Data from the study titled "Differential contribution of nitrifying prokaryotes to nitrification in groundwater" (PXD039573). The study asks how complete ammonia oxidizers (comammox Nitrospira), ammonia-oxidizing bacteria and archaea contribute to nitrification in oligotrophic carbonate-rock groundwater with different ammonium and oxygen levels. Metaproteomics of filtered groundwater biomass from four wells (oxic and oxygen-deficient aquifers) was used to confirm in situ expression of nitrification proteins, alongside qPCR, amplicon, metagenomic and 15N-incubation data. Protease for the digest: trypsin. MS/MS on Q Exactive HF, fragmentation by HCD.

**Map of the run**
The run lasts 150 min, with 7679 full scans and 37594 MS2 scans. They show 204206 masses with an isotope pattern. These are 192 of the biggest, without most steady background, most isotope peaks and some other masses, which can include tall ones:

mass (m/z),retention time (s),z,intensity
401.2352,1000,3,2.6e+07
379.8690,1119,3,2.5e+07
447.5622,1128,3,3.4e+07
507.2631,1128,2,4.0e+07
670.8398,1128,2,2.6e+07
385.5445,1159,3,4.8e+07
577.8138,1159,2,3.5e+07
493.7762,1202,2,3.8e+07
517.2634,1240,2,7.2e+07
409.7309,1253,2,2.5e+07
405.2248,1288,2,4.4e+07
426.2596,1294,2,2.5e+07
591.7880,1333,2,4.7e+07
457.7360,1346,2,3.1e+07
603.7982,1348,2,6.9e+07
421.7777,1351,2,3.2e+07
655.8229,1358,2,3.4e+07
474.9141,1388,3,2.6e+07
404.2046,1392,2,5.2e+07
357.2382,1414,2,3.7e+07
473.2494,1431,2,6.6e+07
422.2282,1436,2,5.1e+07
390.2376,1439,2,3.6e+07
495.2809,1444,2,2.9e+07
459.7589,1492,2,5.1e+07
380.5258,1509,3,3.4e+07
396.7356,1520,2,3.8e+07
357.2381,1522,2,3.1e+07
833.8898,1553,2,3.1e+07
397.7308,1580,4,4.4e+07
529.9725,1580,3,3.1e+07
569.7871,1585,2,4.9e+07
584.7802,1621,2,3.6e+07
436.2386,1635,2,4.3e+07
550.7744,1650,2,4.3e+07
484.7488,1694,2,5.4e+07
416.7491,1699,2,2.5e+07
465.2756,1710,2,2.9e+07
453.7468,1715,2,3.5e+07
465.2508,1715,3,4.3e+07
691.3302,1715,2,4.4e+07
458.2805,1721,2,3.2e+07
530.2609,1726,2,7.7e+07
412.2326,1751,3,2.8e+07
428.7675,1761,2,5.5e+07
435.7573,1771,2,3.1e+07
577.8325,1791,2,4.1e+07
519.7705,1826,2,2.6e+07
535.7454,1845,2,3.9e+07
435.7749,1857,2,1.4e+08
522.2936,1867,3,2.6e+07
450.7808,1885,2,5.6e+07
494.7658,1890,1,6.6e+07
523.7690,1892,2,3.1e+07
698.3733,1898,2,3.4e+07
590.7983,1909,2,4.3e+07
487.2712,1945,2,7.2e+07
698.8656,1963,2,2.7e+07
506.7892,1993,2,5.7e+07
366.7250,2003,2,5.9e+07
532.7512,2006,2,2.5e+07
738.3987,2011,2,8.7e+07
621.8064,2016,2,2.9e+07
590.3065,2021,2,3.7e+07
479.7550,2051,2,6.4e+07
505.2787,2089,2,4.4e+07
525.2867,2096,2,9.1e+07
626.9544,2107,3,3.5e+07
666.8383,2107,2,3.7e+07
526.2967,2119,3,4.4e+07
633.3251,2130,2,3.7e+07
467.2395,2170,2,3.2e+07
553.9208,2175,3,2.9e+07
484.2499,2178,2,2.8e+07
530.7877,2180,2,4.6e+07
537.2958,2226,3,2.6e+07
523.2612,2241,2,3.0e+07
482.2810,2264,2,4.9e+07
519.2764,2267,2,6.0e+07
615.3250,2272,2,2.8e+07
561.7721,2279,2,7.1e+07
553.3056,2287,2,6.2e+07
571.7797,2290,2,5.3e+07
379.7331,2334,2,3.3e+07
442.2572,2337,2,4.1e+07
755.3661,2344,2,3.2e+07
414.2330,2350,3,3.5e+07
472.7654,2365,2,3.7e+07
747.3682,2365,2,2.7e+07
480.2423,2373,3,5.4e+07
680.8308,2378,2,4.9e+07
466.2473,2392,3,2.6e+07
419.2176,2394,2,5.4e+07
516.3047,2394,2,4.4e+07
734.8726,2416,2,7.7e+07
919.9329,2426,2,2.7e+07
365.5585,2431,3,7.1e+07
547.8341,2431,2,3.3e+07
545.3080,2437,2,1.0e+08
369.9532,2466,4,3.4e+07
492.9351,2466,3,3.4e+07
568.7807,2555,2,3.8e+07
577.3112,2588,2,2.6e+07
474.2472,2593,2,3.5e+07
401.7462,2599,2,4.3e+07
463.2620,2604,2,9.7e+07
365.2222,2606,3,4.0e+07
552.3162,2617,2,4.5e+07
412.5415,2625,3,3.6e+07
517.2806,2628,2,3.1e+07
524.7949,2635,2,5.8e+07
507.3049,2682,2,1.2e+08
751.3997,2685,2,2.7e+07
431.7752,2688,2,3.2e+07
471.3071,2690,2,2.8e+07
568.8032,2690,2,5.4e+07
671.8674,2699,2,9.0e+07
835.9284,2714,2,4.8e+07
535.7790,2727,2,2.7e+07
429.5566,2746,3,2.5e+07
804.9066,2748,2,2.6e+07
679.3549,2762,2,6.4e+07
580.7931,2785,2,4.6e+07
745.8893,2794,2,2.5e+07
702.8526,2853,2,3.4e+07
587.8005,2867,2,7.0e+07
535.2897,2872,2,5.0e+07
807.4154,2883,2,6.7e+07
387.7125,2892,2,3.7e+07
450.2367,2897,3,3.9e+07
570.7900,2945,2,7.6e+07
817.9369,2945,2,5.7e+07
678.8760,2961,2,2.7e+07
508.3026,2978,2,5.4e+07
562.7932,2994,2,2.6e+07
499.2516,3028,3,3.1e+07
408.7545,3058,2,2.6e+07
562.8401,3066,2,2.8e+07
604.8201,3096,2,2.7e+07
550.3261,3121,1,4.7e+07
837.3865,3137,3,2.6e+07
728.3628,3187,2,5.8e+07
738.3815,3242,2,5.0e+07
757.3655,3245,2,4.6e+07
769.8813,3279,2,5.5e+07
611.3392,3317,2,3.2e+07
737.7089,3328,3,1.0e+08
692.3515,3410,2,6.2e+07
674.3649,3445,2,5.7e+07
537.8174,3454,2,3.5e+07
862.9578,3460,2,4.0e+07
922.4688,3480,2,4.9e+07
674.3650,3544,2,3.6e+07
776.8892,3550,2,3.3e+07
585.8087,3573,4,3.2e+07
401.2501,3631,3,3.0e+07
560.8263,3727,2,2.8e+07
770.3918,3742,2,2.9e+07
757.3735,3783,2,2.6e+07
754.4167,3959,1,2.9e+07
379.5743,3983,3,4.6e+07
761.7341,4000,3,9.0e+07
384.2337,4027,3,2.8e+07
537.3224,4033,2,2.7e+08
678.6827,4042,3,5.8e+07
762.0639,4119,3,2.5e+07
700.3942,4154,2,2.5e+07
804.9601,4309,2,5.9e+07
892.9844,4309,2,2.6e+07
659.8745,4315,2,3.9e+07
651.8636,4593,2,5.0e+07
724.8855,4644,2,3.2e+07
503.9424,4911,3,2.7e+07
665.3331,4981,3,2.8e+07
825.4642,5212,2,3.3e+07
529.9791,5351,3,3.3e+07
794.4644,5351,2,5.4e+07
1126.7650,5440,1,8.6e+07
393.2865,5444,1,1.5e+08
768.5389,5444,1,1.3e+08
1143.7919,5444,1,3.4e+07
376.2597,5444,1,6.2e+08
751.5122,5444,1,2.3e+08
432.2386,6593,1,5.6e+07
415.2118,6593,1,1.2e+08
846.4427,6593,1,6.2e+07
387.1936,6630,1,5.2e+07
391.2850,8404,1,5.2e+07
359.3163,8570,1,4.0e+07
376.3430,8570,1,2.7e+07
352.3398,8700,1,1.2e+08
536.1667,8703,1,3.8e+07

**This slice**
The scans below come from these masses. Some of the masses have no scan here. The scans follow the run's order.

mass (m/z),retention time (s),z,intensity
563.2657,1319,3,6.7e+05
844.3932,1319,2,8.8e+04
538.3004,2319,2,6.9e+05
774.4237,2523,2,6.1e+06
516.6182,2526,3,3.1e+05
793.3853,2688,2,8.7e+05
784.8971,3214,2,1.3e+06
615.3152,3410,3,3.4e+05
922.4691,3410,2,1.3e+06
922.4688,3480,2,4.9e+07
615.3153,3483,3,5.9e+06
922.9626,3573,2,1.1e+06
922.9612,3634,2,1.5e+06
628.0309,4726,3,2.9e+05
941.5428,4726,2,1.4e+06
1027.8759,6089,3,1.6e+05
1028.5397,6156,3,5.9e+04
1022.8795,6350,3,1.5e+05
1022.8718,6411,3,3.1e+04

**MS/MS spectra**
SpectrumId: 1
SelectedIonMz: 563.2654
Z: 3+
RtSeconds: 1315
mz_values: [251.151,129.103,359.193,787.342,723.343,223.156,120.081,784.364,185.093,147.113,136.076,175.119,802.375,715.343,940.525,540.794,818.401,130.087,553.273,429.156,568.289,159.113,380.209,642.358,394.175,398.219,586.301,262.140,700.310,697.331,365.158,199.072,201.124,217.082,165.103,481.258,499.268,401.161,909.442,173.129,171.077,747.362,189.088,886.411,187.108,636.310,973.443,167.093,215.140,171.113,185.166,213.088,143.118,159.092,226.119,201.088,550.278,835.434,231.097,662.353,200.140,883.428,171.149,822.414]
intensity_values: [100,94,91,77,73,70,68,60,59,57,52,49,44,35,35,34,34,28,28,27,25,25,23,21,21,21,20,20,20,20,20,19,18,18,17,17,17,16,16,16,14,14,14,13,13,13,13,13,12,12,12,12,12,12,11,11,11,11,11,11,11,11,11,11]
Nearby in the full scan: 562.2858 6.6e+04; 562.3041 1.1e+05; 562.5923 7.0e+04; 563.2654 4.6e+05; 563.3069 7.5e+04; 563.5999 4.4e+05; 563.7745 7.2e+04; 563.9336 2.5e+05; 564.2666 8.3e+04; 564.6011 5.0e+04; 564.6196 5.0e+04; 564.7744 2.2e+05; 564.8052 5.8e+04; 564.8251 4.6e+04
Labelled peaks:
ion	m/z
y1	147.113
y2	262.140
y3	359.193
y5	553.273
y6	700.310
y7	787.342
y7²⁺	394.175
y8	886.411
y9	973.443
b2	251.151
b3	398.219
b4	499.268
b5	586.301
b6	715.343
b7	802.375
y1-H2O	129.103
y1-NH3	130.087
y6-CH4SO	636.310
y7-CH4SO	723.343
y8-CH4SO	822.414
y9-CH4SO	909.442
b3-H2O	380.209
b4-H2O	481.258
b5-H2O	568.289
b6-H2O	697.331
b7-H2O	784.364
b8-H2O	883.428
a2	223.156
internal-SV-CO	159.113
internal-TS-H2O	171.077
internal-PD-CO	185.093
internal-SV	187.108
internal-TS	189.088
internal-SE-H2O	199.072
internal-PD	213.088
internal-SE	217.082
internal-SM[Oxidation]GH	429.156
imm(F)	120.081
Peptide call: HLFTSESVSM[Oxidation]GHPDK (confident)

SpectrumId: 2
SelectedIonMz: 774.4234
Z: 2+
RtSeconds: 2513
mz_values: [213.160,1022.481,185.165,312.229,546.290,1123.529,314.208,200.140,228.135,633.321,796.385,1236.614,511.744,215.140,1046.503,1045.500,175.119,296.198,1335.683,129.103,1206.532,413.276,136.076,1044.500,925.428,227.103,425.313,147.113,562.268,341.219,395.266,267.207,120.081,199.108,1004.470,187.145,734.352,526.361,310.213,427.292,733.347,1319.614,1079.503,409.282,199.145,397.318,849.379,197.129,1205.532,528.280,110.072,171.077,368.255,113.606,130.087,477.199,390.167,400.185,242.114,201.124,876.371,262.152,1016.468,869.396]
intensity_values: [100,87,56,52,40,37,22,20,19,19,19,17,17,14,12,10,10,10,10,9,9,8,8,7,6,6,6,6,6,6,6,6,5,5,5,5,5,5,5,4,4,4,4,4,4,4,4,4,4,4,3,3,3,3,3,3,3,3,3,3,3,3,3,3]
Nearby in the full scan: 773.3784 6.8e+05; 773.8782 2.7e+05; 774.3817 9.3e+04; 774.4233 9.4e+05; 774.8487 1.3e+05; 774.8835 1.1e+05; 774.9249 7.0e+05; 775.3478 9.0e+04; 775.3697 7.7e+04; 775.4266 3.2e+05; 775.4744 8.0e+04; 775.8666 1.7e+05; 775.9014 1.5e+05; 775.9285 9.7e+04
Labelled peaks:
ion	m/z
y1	147.113
y5	546.290
y6	633.321
y7	796.385
y8	925.428
y9	1022.481
y9²⁺	511.744
y10	1123.529
y10²⁺	562.268
y11	1236.614
y12	1335.683
b2	213.160
b3	312.229
b4	425.313
b5	526.361
y1-H2O	129.103
y1-NH3	130.087
y5-H2O	528.280
y9-H2O	1004.470
a2	185.165
a4	397.318
internal-IT-CO	187.145
internal-IT-H2O	197.129
internal-TP	199.108
internal-VV	199.145
internal-IT	215.140
internal-PE	227.103
internal-VIT-H2O	296.198
internal-VIT	314.208
internal-PEY	390.167
internal-PSSQ	400.185
internal-VVIT	413.276
internal-PEYS	477.199
imm(Y)	136.076
Peptide call: LVVITPEYSPSSQK (confident)

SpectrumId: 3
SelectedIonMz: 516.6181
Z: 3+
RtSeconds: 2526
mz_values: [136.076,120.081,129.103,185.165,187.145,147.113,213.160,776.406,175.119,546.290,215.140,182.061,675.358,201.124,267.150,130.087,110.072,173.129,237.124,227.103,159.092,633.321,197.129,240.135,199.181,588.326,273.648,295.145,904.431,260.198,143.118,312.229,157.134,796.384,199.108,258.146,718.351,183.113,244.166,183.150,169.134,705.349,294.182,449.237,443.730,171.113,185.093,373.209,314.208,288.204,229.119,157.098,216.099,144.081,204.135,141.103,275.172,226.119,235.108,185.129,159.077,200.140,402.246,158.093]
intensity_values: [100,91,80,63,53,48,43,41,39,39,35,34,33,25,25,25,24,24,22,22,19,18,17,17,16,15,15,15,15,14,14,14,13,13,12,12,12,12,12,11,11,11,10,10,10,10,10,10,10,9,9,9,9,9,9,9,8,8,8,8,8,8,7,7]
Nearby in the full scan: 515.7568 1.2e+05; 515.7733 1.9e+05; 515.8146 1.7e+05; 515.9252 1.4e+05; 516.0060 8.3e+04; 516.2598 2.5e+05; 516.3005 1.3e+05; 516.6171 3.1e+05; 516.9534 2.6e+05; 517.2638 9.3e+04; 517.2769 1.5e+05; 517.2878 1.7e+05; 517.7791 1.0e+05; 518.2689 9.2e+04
Same neutral mass as scan 2, in a different charge state and at about the same time. Shared peaks include scan 2's b2, b3, y1, y5, y6 and y7.
Labelled peaks:
ion	m/z
y1	147.113
y2	275.172
y4	449.237
y5	546.290
y5²⁺	273.648
y6	633.321
y7	796.384
b2	213.160
b3	312.229
y1-H2O	129.103
y1-NH3	130.087
y2-NH3	258.146
a2	185.165
internal-VIT	314.208
imm(Y)	136.076
Peptide call: LVVITPEYSPSSQK (confident)

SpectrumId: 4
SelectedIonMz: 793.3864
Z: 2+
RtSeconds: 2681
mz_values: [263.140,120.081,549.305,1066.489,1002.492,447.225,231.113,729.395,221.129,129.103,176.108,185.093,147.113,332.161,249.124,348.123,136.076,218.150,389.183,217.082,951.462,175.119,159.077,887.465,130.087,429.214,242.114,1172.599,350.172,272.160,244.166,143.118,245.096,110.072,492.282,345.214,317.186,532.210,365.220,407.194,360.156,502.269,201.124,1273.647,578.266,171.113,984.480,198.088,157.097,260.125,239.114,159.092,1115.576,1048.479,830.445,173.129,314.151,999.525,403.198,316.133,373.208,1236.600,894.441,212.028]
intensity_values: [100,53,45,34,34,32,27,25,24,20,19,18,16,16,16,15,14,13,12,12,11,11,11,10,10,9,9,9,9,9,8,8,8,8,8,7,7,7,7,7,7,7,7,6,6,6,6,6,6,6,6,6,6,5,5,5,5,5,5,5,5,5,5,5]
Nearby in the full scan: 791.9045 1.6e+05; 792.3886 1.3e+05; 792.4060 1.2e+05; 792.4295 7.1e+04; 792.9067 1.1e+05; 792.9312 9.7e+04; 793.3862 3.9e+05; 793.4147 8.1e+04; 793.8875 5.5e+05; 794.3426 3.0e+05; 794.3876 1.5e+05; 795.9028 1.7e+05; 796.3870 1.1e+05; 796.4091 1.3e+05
Labelled peaks:
ion	m/z
y1	147.113
y2	218.150
y3	365.220
y5	549.305
y8	894.441
y9	951.462
y10	1066.489
y12	1236.600
b2	249.124
b3	350.172
b4	407.194
y1-H2O	129.103
y1-NH3	130.087
y2-NH3	201.124
y7-CH4SO	729.395
y8-CH4SO	830.445
y9-CH4SO	887.465
y10-CH4SO	1002.492
y10-H2O	1048.479
y11-CH4SO	1115.576
y12-CH4SO	1172.599
y13-CH4SO	1273.647
b2-H2O	231.113
b3-H2O	332.161
b4-H2O	389.183
b5-H2O	502.269
a2	221.129
internal-TTG-H2O	242.114
internal-TTG	260.125
internal-TGL	272.160
internal-TTGL	373.208
internal-PSFA	403.198
imm(F)	120.081
Peptide call: FTTGLN[Deamidated]GTPM[Oxidation]PSFAK (probable)

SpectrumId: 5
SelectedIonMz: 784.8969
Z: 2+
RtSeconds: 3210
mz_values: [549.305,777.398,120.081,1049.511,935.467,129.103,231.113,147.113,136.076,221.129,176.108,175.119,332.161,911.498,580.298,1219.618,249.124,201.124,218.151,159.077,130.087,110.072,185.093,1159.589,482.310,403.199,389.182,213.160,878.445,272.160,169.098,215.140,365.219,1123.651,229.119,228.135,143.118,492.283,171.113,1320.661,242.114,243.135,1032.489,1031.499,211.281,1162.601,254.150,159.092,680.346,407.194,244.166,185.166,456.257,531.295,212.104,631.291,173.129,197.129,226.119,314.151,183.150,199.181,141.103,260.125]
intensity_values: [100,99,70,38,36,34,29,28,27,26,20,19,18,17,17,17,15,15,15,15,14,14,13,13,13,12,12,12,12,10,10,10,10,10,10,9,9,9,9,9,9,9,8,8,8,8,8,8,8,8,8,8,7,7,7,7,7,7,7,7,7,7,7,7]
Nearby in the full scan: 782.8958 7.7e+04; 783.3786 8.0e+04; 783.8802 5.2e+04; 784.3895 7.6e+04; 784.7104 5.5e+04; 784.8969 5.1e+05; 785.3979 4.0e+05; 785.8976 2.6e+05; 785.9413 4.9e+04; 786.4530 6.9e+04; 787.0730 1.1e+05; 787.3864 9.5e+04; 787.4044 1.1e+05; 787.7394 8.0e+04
Compared with scan 4, the neutral mass is about 16.98 Da lighter. Recurring here: that scan's b2, b4, y1, y2, y3 and y5. Moved by the same mass: that scan's y10 to 1049.511, y12 to 1219.618.
Labelled peaks:
ion	m/z
y1	147.113
y2	218.151
y3	365.219
y5	549.305
y6	680.346
y7	777.398
y8	878.445
y9	935.467
y10	1049.511
y11	1162.601
y12	1219.618
y13	1320.661
b2	249.124
b4	407.194
y1-H2O	129.103
y1-NH3	130.087
y2-NH3	201.124
y5-H2O	531.295
y10-H2O	1031.499
y10-NH3	1032.489
b2-H2O	231.113
b3-H2O	332.161
b4-H2O	389.182
a2	221.129
internal-GL-CO	143.118
internal-TG	159.077
internal-GL	171.113
internal-PS	185.093
internal-LN	228.135
internal-TTG-H2O	242.114
internal-TGL-H2O	254.150
internal-TTG	260.125
internal-TGL	272.160
internal-PSFA	403.199
internal-PMPSFA	631.291
imm(F)	120.081
Peptide call: FTTGLNGTPMPSFAK (confident)

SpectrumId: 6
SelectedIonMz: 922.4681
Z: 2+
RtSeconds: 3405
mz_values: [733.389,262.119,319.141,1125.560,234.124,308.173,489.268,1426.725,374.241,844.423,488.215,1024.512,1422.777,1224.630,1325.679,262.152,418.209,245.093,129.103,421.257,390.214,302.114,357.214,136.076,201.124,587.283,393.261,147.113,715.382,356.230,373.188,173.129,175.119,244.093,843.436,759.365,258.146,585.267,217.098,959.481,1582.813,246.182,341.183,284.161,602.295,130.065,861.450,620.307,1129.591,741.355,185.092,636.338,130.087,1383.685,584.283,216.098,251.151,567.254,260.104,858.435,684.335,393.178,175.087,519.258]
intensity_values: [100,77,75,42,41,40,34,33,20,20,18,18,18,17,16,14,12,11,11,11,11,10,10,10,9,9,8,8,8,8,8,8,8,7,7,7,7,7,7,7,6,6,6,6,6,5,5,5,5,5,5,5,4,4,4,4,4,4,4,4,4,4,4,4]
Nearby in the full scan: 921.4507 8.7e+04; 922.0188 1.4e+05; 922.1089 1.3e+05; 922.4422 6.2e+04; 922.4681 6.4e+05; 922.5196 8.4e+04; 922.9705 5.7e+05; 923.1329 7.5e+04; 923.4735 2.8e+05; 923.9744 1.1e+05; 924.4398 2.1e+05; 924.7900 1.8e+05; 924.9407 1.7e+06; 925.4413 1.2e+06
Labelled peaks:
ion	m/z
y1	147.113
y2	246.182
y3	374.241
y4	489.268
y5	636.338
y6	733.389
y7	861.450
y8	1024.512
y9	1125.560
y10	1224.630
y11	1325.679
y12	1426.725
y14	1582.813
b2	262.119
b3	319.141
b4	418.209
b5	519.258
b6	620.307
y1-H2O	129.103
y1-NH3	130.087
y3-H2O	356.230
y3-NH3	357.214
y6-H2O	715.382
y7-H2O	843.436
y7-NH3	844.423
b2-NH3	245.093
b3-NH3	302.114
b6-H2O	602.295
a2	234.124
a4	390.214
internal-VT-CO	173.129
internal-VT	201.124
internal-DQ-CO	216.098
internal-DQ	244.093
internal-GVT	258.146
internal-QPF	373.188
internal-TYQ	393.178
internal-QPFD	488.215
internal-PFDQV	587.283
imm(Y)	136.076
Peptide call: NFGVTTVTYQPFDQVK (confident)

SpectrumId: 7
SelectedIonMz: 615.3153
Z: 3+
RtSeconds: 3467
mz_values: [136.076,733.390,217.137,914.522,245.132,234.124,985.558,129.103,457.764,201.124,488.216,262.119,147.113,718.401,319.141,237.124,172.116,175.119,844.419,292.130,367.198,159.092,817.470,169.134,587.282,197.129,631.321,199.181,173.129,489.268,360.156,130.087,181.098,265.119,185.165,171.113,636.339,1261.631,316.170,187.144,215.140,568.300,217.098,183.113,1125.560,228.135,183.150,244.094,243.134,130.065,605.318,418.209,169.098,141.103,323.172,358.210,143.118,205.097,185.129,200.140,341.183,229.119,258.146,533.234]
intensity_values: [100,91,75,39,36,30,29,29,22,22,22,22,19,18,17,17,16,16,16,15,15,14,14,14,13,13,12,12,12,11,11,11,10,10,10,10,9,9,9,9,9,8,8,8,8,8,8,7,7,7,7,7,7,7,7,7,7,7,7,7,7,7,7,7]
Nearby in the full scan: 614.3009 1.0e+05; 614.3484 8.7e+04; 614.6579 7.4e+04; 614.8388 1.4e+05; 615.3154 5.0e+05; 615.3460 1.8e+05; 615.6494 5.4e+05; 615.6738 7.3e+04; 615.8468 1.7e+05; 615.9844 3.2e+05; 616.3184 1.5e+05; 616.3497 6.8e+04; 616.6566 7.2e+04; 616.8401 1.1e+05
Same neutral mass as scan 6, in a different charge state. Recurring here: that scan's b2, b3, b4, y1, y4, y5, y6 and y9.
Labelled peaks:
ion	m/z
y1	147.113
y4	489.268
y5	636.339
y6	733.390
y6²⁺	367.198
y9	1125.560
b2	262.119
b3	319.141
b4	418.209
y1-H2O	129.103
y1-NH3	130.087
y7-NH3	844.419
a2	234.124
internal-GVT	258.146
internal-PFD	360.156
internal-QPFD	488.216
internal-PFDQV	587.282
imm(Y)	136.076
Peptide call: NFGVTTVTYQPFDQVK (confident)

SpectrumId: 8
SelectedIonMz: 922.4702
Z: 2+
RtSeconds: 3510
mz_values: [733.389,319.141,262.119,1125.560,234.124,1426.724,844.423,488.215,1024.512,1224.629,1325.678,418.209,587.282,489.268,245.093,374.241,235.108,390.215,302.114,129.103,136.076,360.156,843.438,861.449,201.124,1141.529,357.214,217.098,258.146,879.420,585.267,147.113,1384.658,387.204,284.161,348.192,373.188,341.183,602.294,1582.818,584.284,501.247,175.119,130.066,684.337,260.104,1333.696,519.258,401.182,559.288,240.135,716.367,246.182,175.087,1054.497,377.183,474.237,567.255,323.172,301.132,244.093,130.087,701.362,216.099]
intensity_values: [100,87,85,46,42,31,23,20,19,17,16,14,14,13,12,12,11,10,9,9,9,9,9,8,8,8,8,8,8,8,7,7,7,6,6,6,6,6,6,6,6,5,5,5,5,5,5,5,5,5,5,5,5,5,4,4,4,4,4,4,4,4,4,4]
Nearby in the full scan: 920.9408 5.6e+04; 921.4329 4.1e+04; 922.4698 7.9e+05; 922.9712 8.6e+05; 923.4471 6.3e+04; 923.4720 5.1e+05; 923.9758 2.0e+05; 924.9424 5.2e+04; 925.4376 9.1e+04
The same neutral mass as scan 7, at another charge. Shared peaks include that scan's b2, b3, b4, y1, y4, y6 and y9.
Labelled peaks:
ion	m/z
y1	147.113
y2	246.182
y3	374.241
y4	489.268
y6	733.389
y7	861.449
y8	1024.512
y9	1125.560
y10	1224.629
y11	1325.678
y12	1426.724
y14	1582.818
b2	262.119
b3	319.141
b4	418.209
b5	519.258
y1-H2O	129.103
y1-NH3	130.087
y3-NH3	357.214
y6-NH3	716.367
y7-H2O	843.438
y7-NH3	844.423
b2-NH3	245.093
b3-H2O	301.132
b3-NH3	302.114
b4-NH3	401.182
b5-H2O	501.247
b6-H2O	602.294
b7-H2O	701.362
a2	234.124
a4	390.215
internal-VT	201.124
internal-DQ-CO	216.099
internal-GVT-H2O	240.135
internal-DQ	244.093
internal-GVT	258.146
internal-PFD	360.156
internal-QPF	373.188
internal-QPFD	488.215
internal-PFDQV	587.282
imm(Y)	136.076
Peptide call: NFGVTTVTYQPFDQVK (confident)

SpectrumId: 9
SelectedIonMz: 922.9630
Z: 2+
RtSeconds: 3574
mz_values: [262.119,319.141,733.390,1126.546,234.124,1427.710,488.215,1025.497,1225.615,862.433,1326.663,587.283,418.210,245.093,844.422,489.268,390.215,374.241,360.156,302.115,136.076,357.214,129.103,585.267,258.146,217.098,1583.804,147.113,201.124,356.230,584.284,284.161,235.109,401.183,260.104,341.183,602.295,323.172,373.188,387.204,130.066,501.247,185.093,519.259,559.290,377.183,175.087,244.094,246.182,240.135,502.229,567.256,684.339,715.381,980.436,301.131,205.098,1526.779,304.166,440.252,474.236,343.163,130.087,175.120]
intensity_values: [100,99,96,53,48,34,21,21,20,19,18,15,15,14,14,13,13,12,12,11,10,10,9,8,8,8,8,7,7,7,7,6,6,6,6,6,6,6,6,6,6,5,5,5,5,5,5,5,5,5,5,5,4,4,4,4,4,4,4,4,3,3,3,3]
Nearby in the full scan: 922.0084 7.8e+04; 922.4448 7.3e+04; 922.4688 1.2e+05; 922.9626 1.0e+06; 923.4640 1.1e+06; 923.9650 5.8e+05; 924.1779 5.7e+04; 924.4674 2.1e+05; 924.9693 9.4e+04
Relative to scan 8, this peptide measures about 0.99 Da heavier. Recurring here: scan 8's b3, b4, b5, y1, y2, y3, y4 and y6. Moved by the same mass: scan 8's y7 to 862.433, y8 to 1025.497, y9 to 1126.546, y10 to 1225.615, y11 to 1326.663.
Labelled peaks:
ion	m/z
y1	147.113
y2	246.182
y3	374.241
y4	489.268
y6	733.390
y7	862.433
y8	1025.497
y9	1126.546
y10	1225.615
y11	1326.663
y12	1427.710
y13	1526.779
y14	1583.804
b2	262.119
b3	319.141
b4	418.210
b5	519.259
y1-H2O	129.103
y1-NH3	130.087
y3-H2O	356.230
y3-NH3	357.214
y6-H2O	715.381
y7-H2O	844.422
b2-NH3	245.093
b3-H2O	301.131
b3-NH3	302.115
b4-NH3	401.183
b5-H2O	501.247
b5-NH3	502.229
b6-H2O	602.295
a2	234.124
a4	390.215
internal-VT	201.124
internal-FG	205.098
internal-GVT-H2O	240.135
internal-DQ	244.094
internal-GVT	258.146
internal-FGV	304.166
internal-DQV	343.163
internal-PFD	360.156
internal-PFDQ	488.215
internal-PFDQV	587.283
imm(Y)	136.076
Peptide call: NFGVTTVTYQ[Deamidated]PFDQVK (confident)

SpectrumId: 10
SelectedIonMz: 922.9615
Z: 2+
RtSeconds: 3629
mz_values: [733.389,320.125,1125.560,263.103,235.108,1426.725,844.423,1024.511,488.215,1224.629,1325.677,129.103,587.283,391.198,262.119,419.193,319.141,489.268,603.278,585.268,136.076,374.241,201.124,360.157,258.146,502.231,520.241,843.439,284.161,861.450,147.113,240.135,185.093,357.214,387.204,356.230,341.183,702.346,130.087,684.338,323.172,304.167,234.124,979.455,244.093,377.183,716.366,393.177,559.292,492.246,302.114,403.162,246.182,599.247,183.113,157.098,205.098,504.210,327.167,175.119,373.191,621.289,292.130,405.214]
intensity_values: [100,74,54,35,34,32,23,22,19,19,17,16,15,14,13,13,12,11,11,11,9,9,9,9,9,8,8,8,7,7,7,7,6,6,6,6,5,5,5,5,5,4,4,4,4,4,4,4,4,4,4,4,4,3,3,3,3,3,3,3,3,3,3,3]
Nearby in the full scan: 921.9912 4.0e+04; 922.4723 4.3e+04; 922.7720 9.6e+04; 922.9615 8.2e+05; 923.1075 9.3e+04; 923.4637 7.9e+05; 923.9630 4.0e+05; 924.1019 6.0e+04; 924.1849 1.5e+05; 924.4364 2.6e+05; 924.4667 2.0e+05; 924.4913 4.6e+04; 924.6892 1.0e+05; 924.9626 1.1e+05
Same precursor as scan 9. A modification may sit on another residue here, which would move the fragments between the two sites. Shared peaks include that scan's y1, y2, y3, y4 and y6.
Labelled peaks:
ion	m/z
y1	147.113
y2	246.182
y3	374.241
y4	489.268
y6	733.389
y7	861.450
y8	1024.511
y9	1125.560
y10	1224.629
y11	1325.677
y12	1426.725
b2	263.103
b3	320.125
b4	419.193
b5	520.241
b6	621.289
y1-H2O	129.103
y1-NH3	130.087
y3-H2O	356.230
y3-NH3	357.214
y6-NH3	716.366
y7-H2O	843.439
y7-NH3	844.423
b3-H2O	302.114
b5-H2O	502.231
b6-H2O	603.278
b7-H2O	702.346
a2	235.108
a3	292.130
a4	391.198
a5	492.246
internal-GV	157.098
internal-VT-H2O	183.113
internal-VT	201.124
internal-FG	205.098
internal-GVT-H2O	240.135
internal-DQ	244.093
internal-GVT	258.146
internal-FGV	304.167
internal-PFD	360.157
internal-TYQ	393.177
internal-FGVT	405.214
internal-QPFD	488.215
internal-PFDQV	587.283
imm(Y)	136.076
Peptide call: N[Deamidated]FGVTTVTYQPFDQVK (confident)

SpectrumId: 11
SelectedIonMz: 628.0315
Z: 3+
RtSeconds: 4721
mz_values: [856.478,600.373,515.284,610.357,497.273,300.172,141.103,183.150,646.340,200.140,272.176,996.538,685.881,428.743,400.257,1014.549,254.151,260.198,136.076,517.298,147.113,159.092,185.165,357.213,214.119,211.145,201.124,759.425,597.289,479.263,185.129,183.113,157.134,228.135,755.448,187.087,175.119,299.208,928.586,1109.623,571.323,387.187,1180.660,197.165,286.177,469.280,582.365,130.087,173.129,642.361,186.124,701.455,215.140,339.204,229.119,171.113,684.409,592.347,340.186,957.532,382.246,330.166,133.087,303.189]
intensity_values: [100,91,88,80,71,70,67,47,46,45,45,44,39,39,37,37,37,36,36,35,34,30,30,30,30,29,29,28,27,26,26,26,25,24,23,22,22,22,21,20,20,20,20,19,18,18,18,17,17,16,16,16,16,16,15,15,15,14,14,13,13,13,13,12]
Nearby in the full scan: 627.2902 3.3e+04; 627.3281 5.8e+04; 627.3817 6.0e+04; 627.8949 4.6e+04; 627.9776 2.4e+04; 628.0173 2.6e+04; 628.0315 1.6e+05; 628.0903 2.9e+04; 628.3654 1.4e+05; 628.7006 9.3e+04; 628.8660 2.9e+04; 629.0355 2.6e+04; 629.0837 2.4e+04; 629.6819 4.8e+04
Labelled peaks:
ion	m/z
y1	147.113
y2	260.198
y5	517.298
y6	646.340
y7	759.425
y8	856.478
y8²⁺	428.743
y9	957.532
y9²⁺	479.263
y10	1014.549
b2	300.172
b5	571.323
b6	684.409
b7	755.448
y1-NH3	130.087
y10-H2O	996.538
y11-H2O	1109.623
y12-H2O	1180.660
a2	272.176
internal-TAI	286.177
internal-PIE	340.186
internal-TAIA	357.213
internal-PIEGAE	597.289
imm(W)	159.092
Peptide call: LWVTAIAIGTPIEGAEIK (confident)

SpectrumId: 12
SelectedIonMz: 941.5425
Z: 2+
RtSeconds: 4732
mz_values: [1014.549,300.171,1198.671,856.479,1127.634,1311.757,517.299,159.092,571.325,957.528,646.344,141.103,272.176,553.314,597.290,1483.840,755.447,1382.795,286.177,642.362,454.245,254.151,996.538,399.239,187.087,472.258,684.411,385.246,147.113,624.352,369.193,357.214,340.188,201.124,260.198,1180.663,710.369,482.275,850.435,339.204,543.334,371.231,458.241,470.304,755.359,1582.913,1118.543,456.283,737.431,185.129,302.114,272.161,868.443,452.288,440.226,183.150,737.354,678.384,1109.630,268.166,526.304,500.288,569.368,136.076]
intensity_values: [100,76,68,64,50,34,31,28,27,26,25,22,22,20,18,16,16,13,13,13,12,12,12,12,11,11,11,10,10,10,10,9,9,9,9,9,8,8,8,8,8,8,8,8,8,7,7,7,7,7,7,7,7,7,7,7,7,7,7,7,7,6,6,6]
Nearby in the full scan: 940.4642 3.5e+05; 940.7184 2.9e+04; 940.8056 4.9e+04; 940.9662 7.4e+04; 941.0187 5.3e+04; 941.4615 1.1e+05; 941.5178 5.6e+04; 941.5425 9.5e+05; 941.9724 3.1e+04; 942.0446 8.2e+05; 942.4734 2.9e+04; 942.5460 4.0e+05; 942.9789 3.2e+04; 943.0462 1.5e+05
Same neutral mass as scan 11, at another charge and at about the same time. Shared peaks include scan 11's b7, y1, y2, y5, y6, y8, y9 and y10.
Labelled peaks:
ion	m/z
y1	147.113
y2	260.198
y5	517.299
y6	646.344
y8	856.479
y9	957.528
y10	1014.549
y11	1127.634
y12	1198.671
y13	1311.757
y14	1382.795
y15	1483.840
y16	1582.913
b2	300.171
b3	399.239
b4	500.288
b5	571.325
b6	684.411
b7	755.447
y3-H2O	371.231
y10-H2O	996.538
y11-H2O	1109.630
y12-H2O	1180.663
b4-H2O	482.275
b5-H2O	553.314
b7-H2O	737.431
a2	272.176
a5	543.334
internal-AI	185.129
internal-VT	201.124
internal-VTA-H2O	254.151
internal-TAI-H2O	268.166
internal-VTA	272.161
internal-TAI	286.177
internal-PIE	340.188
internal-TAIA	357.214
internal-VTAI	385.246
internal-WVTA	458.241
internal-PIEGAE	597.290
imm(W)	159.092
Peptide call: LWVTAIAIGTPIEGAEIK (confident)

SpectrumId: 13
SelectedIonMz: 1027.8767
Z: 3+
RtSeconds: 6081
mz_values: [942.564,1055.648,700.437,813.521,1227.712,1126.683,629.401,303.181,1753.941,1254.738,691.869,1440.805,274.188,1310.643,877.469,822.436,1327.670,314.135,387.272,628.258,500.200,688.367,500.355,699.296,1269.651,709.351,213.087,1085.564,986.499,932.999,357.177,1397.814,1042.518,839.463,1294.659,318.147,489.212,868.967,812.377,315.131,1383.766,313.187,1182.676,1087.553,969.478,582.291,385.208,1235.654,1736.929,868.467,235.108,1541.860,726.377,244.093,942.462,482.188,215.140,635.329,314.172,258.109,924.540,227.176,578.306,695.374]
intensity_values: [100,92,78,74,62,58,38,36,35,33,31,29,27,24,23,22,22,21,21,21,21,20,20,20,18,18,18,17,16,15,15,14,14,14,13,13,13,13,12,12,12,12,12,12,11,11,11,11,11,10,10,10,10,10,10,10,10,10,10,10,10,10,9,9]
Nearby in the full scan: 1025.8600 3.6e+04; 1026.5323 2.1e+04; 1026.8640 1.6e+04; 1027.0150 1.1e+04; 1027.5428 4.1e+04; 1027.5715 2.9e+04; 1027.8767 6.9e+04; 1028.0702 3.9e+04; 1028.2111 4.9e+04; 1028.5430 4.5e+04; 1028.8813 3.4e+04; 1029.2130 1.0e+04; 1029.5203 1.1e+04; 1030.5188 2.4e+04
Labelled peaks:
ion	m/z
y2	274.188
y3	387.272
y4	500.355
y5	629.401
y6	700.437
y7	813.521
y8	942.564
y9	1055.648
y10	1126.683
y11	1254.738
y13	1440.805
y14	1541.860
y16	1753.941
y16²⁺	877.469
b4	385.208
b7	726.377
b8	839.463
b9	986.499
b10	1085.564
b12	1327.670
y16-H2O²⁺	868.467
b7-NH3	709.351
b8-NH3	822.436
b9-NH3	969.478
b12-NH3	1310.643
internal-PD	213.087
internal-LL	227.176
internal-EQ	258.109
internal-QAL	313.187
internal-PDT	314.135
internal-ALE	314.172
internal-GEQ	315.131
internal-NNLM[Oxidation]	489.212
internal-PDTGE	500.200
internal-PDTGEQ	628.258
y16-H2O²⁺+i	868.967
Peptide call: LGVDLNNLM[Oxidation]VNQPDTGEQALEIAELLVR at M+1 (confident)

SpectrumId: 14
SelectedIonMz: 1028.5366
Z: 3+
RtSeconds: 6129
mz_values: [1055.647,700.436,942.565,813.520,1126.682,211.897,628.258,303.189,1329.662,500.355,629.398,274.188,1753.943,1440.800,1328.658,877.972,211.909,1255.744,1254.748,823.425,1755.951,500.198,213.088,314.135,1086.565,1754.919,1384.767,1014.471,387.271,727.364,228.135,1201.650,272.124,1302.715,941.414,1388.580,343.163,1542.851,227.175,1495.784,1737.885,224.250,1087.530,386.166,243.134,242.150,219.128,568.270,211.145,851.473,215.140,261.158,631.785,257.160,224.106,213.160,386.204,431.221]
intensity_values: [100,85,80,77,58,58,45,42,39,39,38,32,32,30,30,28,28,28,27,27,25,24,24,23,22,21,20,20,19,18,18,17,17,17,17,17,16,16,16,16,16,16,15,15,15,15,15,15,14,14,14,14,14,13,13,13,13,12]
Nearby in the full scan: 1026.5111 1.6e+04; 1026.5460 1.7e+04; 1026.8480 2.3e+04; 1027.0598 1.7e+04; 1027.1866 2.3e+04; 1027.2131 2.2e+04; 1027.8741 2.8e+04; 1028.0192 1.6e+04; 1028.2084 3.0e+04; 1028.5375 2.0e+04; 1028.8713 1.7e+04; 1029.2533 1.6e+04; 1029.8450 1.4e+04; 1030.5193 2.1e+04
Labelled peaks:
ion	m/z
y2	274.188
y3	387.271
y4	500.355
y5	629.398
y6	700.436
y7	813.520
y8	942.565
y9	1055.647
y10	1126.682
y11	1254.748
y13	1440.800
y16	1753.943
b7	727.364
b12	1328.658
y2-NH3	257.160
b8-NH3	823.425
internal-PD	213.088
internal-LV	213.160
internal-LE-CO	215.140
internal-LL	227.175
internal-NL	228.135
internal-LE	243.134
internal-GVD	272.124
internal-PDT	314.135
internal-LN[Deamidated]N	343.163
internal-GEQA	386.166
internal-PDTGE	500.198
internal-PDTGEQ	628.258
y11+i	1255.744
b12+i	1329.662
Peptide call: LGVDLN[Deamidated]NLM[Oxidation]VNQPDTGEQALEIAELLVR at M+2 (possible); LGVDLNN[Deamidated]LM[Oxidation]VNQPDTGEQALEIAELLVR at M+2 (unlikely)

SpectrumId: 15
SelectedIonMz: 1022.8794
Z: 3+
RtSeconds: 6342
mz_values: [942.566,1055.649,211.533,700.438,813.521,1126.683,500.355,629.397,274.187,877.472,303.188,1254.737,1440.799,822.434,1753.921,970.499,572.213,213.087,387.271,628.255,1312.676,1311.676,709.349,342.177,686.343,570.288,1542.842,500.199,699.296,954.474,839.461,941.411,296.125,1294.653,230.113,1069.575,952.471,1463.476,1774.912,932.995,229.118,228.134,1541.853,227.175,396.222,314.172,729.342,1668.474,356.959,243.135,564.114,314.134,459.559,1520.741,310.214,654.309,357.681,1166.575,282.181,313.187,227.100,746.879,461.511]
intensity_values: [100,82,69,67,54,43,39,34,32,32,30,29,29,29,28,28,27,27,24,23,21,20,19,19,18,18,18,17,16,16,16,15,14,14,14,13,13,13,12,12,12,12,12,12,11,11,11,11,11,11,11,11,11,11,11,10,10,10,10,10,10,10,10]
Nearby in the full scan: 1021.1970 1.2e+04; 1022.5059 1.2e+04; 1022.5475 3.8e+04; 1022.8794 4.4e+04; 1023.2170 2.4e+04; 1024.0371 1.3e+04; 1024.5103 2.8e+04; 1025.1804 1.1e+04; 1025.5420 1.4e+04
Labelled peaks:
ion	m/z
y2	274.187
y3	387.271
y4	500.355
y5	629.397
y6	700.438
y7	813.521
y8	942.566
y9	1055.649
y10	1126.683
y11	1254.737
y13	1440.799
y14	1541.853
y16	1753.921
y16²⁺	877.472
b8	839.461
b9	970.499
b10	1069.575
b12	1311.676
y17-NH3²⁺	932.995
b7-NH3	709.349
b8-NH3	822.434
b11-NH3	1166.575
b12-NH3	1294.653
internal-PD	213.087
internal-LL	227.175
internal-LN	228.134
internal-DL	229.118
internal-LE	243.135
internal-PDT-H2O	296.125
internal-QAL	313.187
internal-PDT	314.134
internal-ALE	314.172
internal-LNN	342.177
internal-PDTGE	500.199
internal-PDTGEQ	628.255
b12+i	1312.676
Peptide call: LGVDLNNLMVNQPDTGEQALEIAELLVR at M+2 (confident)

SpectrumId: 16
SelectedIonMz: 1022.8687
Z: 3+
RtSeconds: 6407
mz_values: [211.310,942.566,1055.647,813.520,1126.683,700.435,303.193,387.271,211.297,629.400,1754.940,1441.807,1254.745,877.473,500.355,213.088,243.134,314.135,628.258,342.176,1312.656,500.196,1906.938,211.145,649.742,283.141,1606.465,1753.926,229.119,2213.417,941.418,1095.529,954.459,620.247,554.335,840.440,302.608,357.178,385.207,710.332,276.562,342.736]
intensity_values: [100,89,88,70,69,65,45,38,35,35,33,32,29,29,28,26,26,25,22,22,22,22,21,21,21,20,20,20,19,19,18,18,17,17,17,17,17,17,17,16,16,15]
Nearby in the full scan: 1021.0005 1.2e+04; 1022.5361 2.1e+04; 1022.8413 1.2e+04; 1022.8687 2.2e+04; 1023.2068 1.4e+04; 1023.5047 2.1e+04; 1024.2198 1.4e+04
Labelled peaks:
ion	m/z
y3	387.271
y4	500.355
y5	629.400
y6	700.435
y7	813.520
y8	942.566
y9	1055.647
y10	1126.683
y11	1254.745
y16	1753.926
y16²⁺	877.473
b4	385.207
b8	840.440
b12	1312.656
b7-NH3	710.332
b9-NH3	954.459
internal-PD	213.088
internal-DL	229.119
internal-LE	243.134
internal-PDT	314.135
internal-VNQ	342.176
internal-PDTGE	500.196
internal-PDTGEQ	628.258
y16+i	1754.940
Peptide call: LGVDLN[Deamidated]NLMVNQPDTGEQALEIAELLVR at M+1 (possible); LGVDLNN[Deamidated]LMVNQPDTGEQALEIAELLVR at M+1 (possible)

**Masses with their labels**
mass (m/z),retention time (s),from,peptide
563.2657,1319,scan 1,HLFTSESVSM[Oxidation]GHPDK
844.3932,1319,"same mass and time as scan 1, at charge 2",HLFTSESVSM[Oxidation]GHPDK
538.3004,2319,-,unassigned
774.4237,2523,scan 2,LVVITPEYSPSSQK
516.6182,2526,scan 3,LVVITPEYSPSSQK
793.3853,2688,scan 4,FTTGLN[Deamidated]GTPM[Oxidation]PSFAK
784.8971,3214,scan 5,FTTGLNGTPMPSFAK
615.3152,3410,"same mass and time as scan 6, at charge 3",NFGVTTVTYQPFDQVK
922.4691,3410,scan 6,NFGVTTVTYQPFDQVK
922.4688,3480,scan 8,NFGVTTVTYQPFDQVK
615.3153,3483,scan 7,NFGVTTVTYQPFDQVK
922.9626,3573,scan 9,NFGVTTVTYQ[Deamidated]PFDQVK
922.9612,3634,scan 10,N[Deamidated]FGVTTVTYQPFDQVK
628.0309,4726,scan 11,LWVTAIAIGTPIEGAEIK
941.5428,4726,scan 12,LWVTAIAIGTPIEGAEIK
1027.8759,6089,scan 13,LGVDLNNLM[Oxidation]VNQPDTGEQALEIAELLVR at M+1
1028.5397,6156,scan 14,LGVDLN[Deamidated]NLM[Oxidation]VNQPDTGEQALEIAELLVR at M+2 (uncertain)
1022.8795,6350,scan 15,LGVDLNNLMVNQPDTGEQALEIAELLVR at M+2
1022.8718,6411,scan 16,LGVDLN[Deamidated]NLMVNQPDTGEQALEIAELLVR at M+1 (uncertain)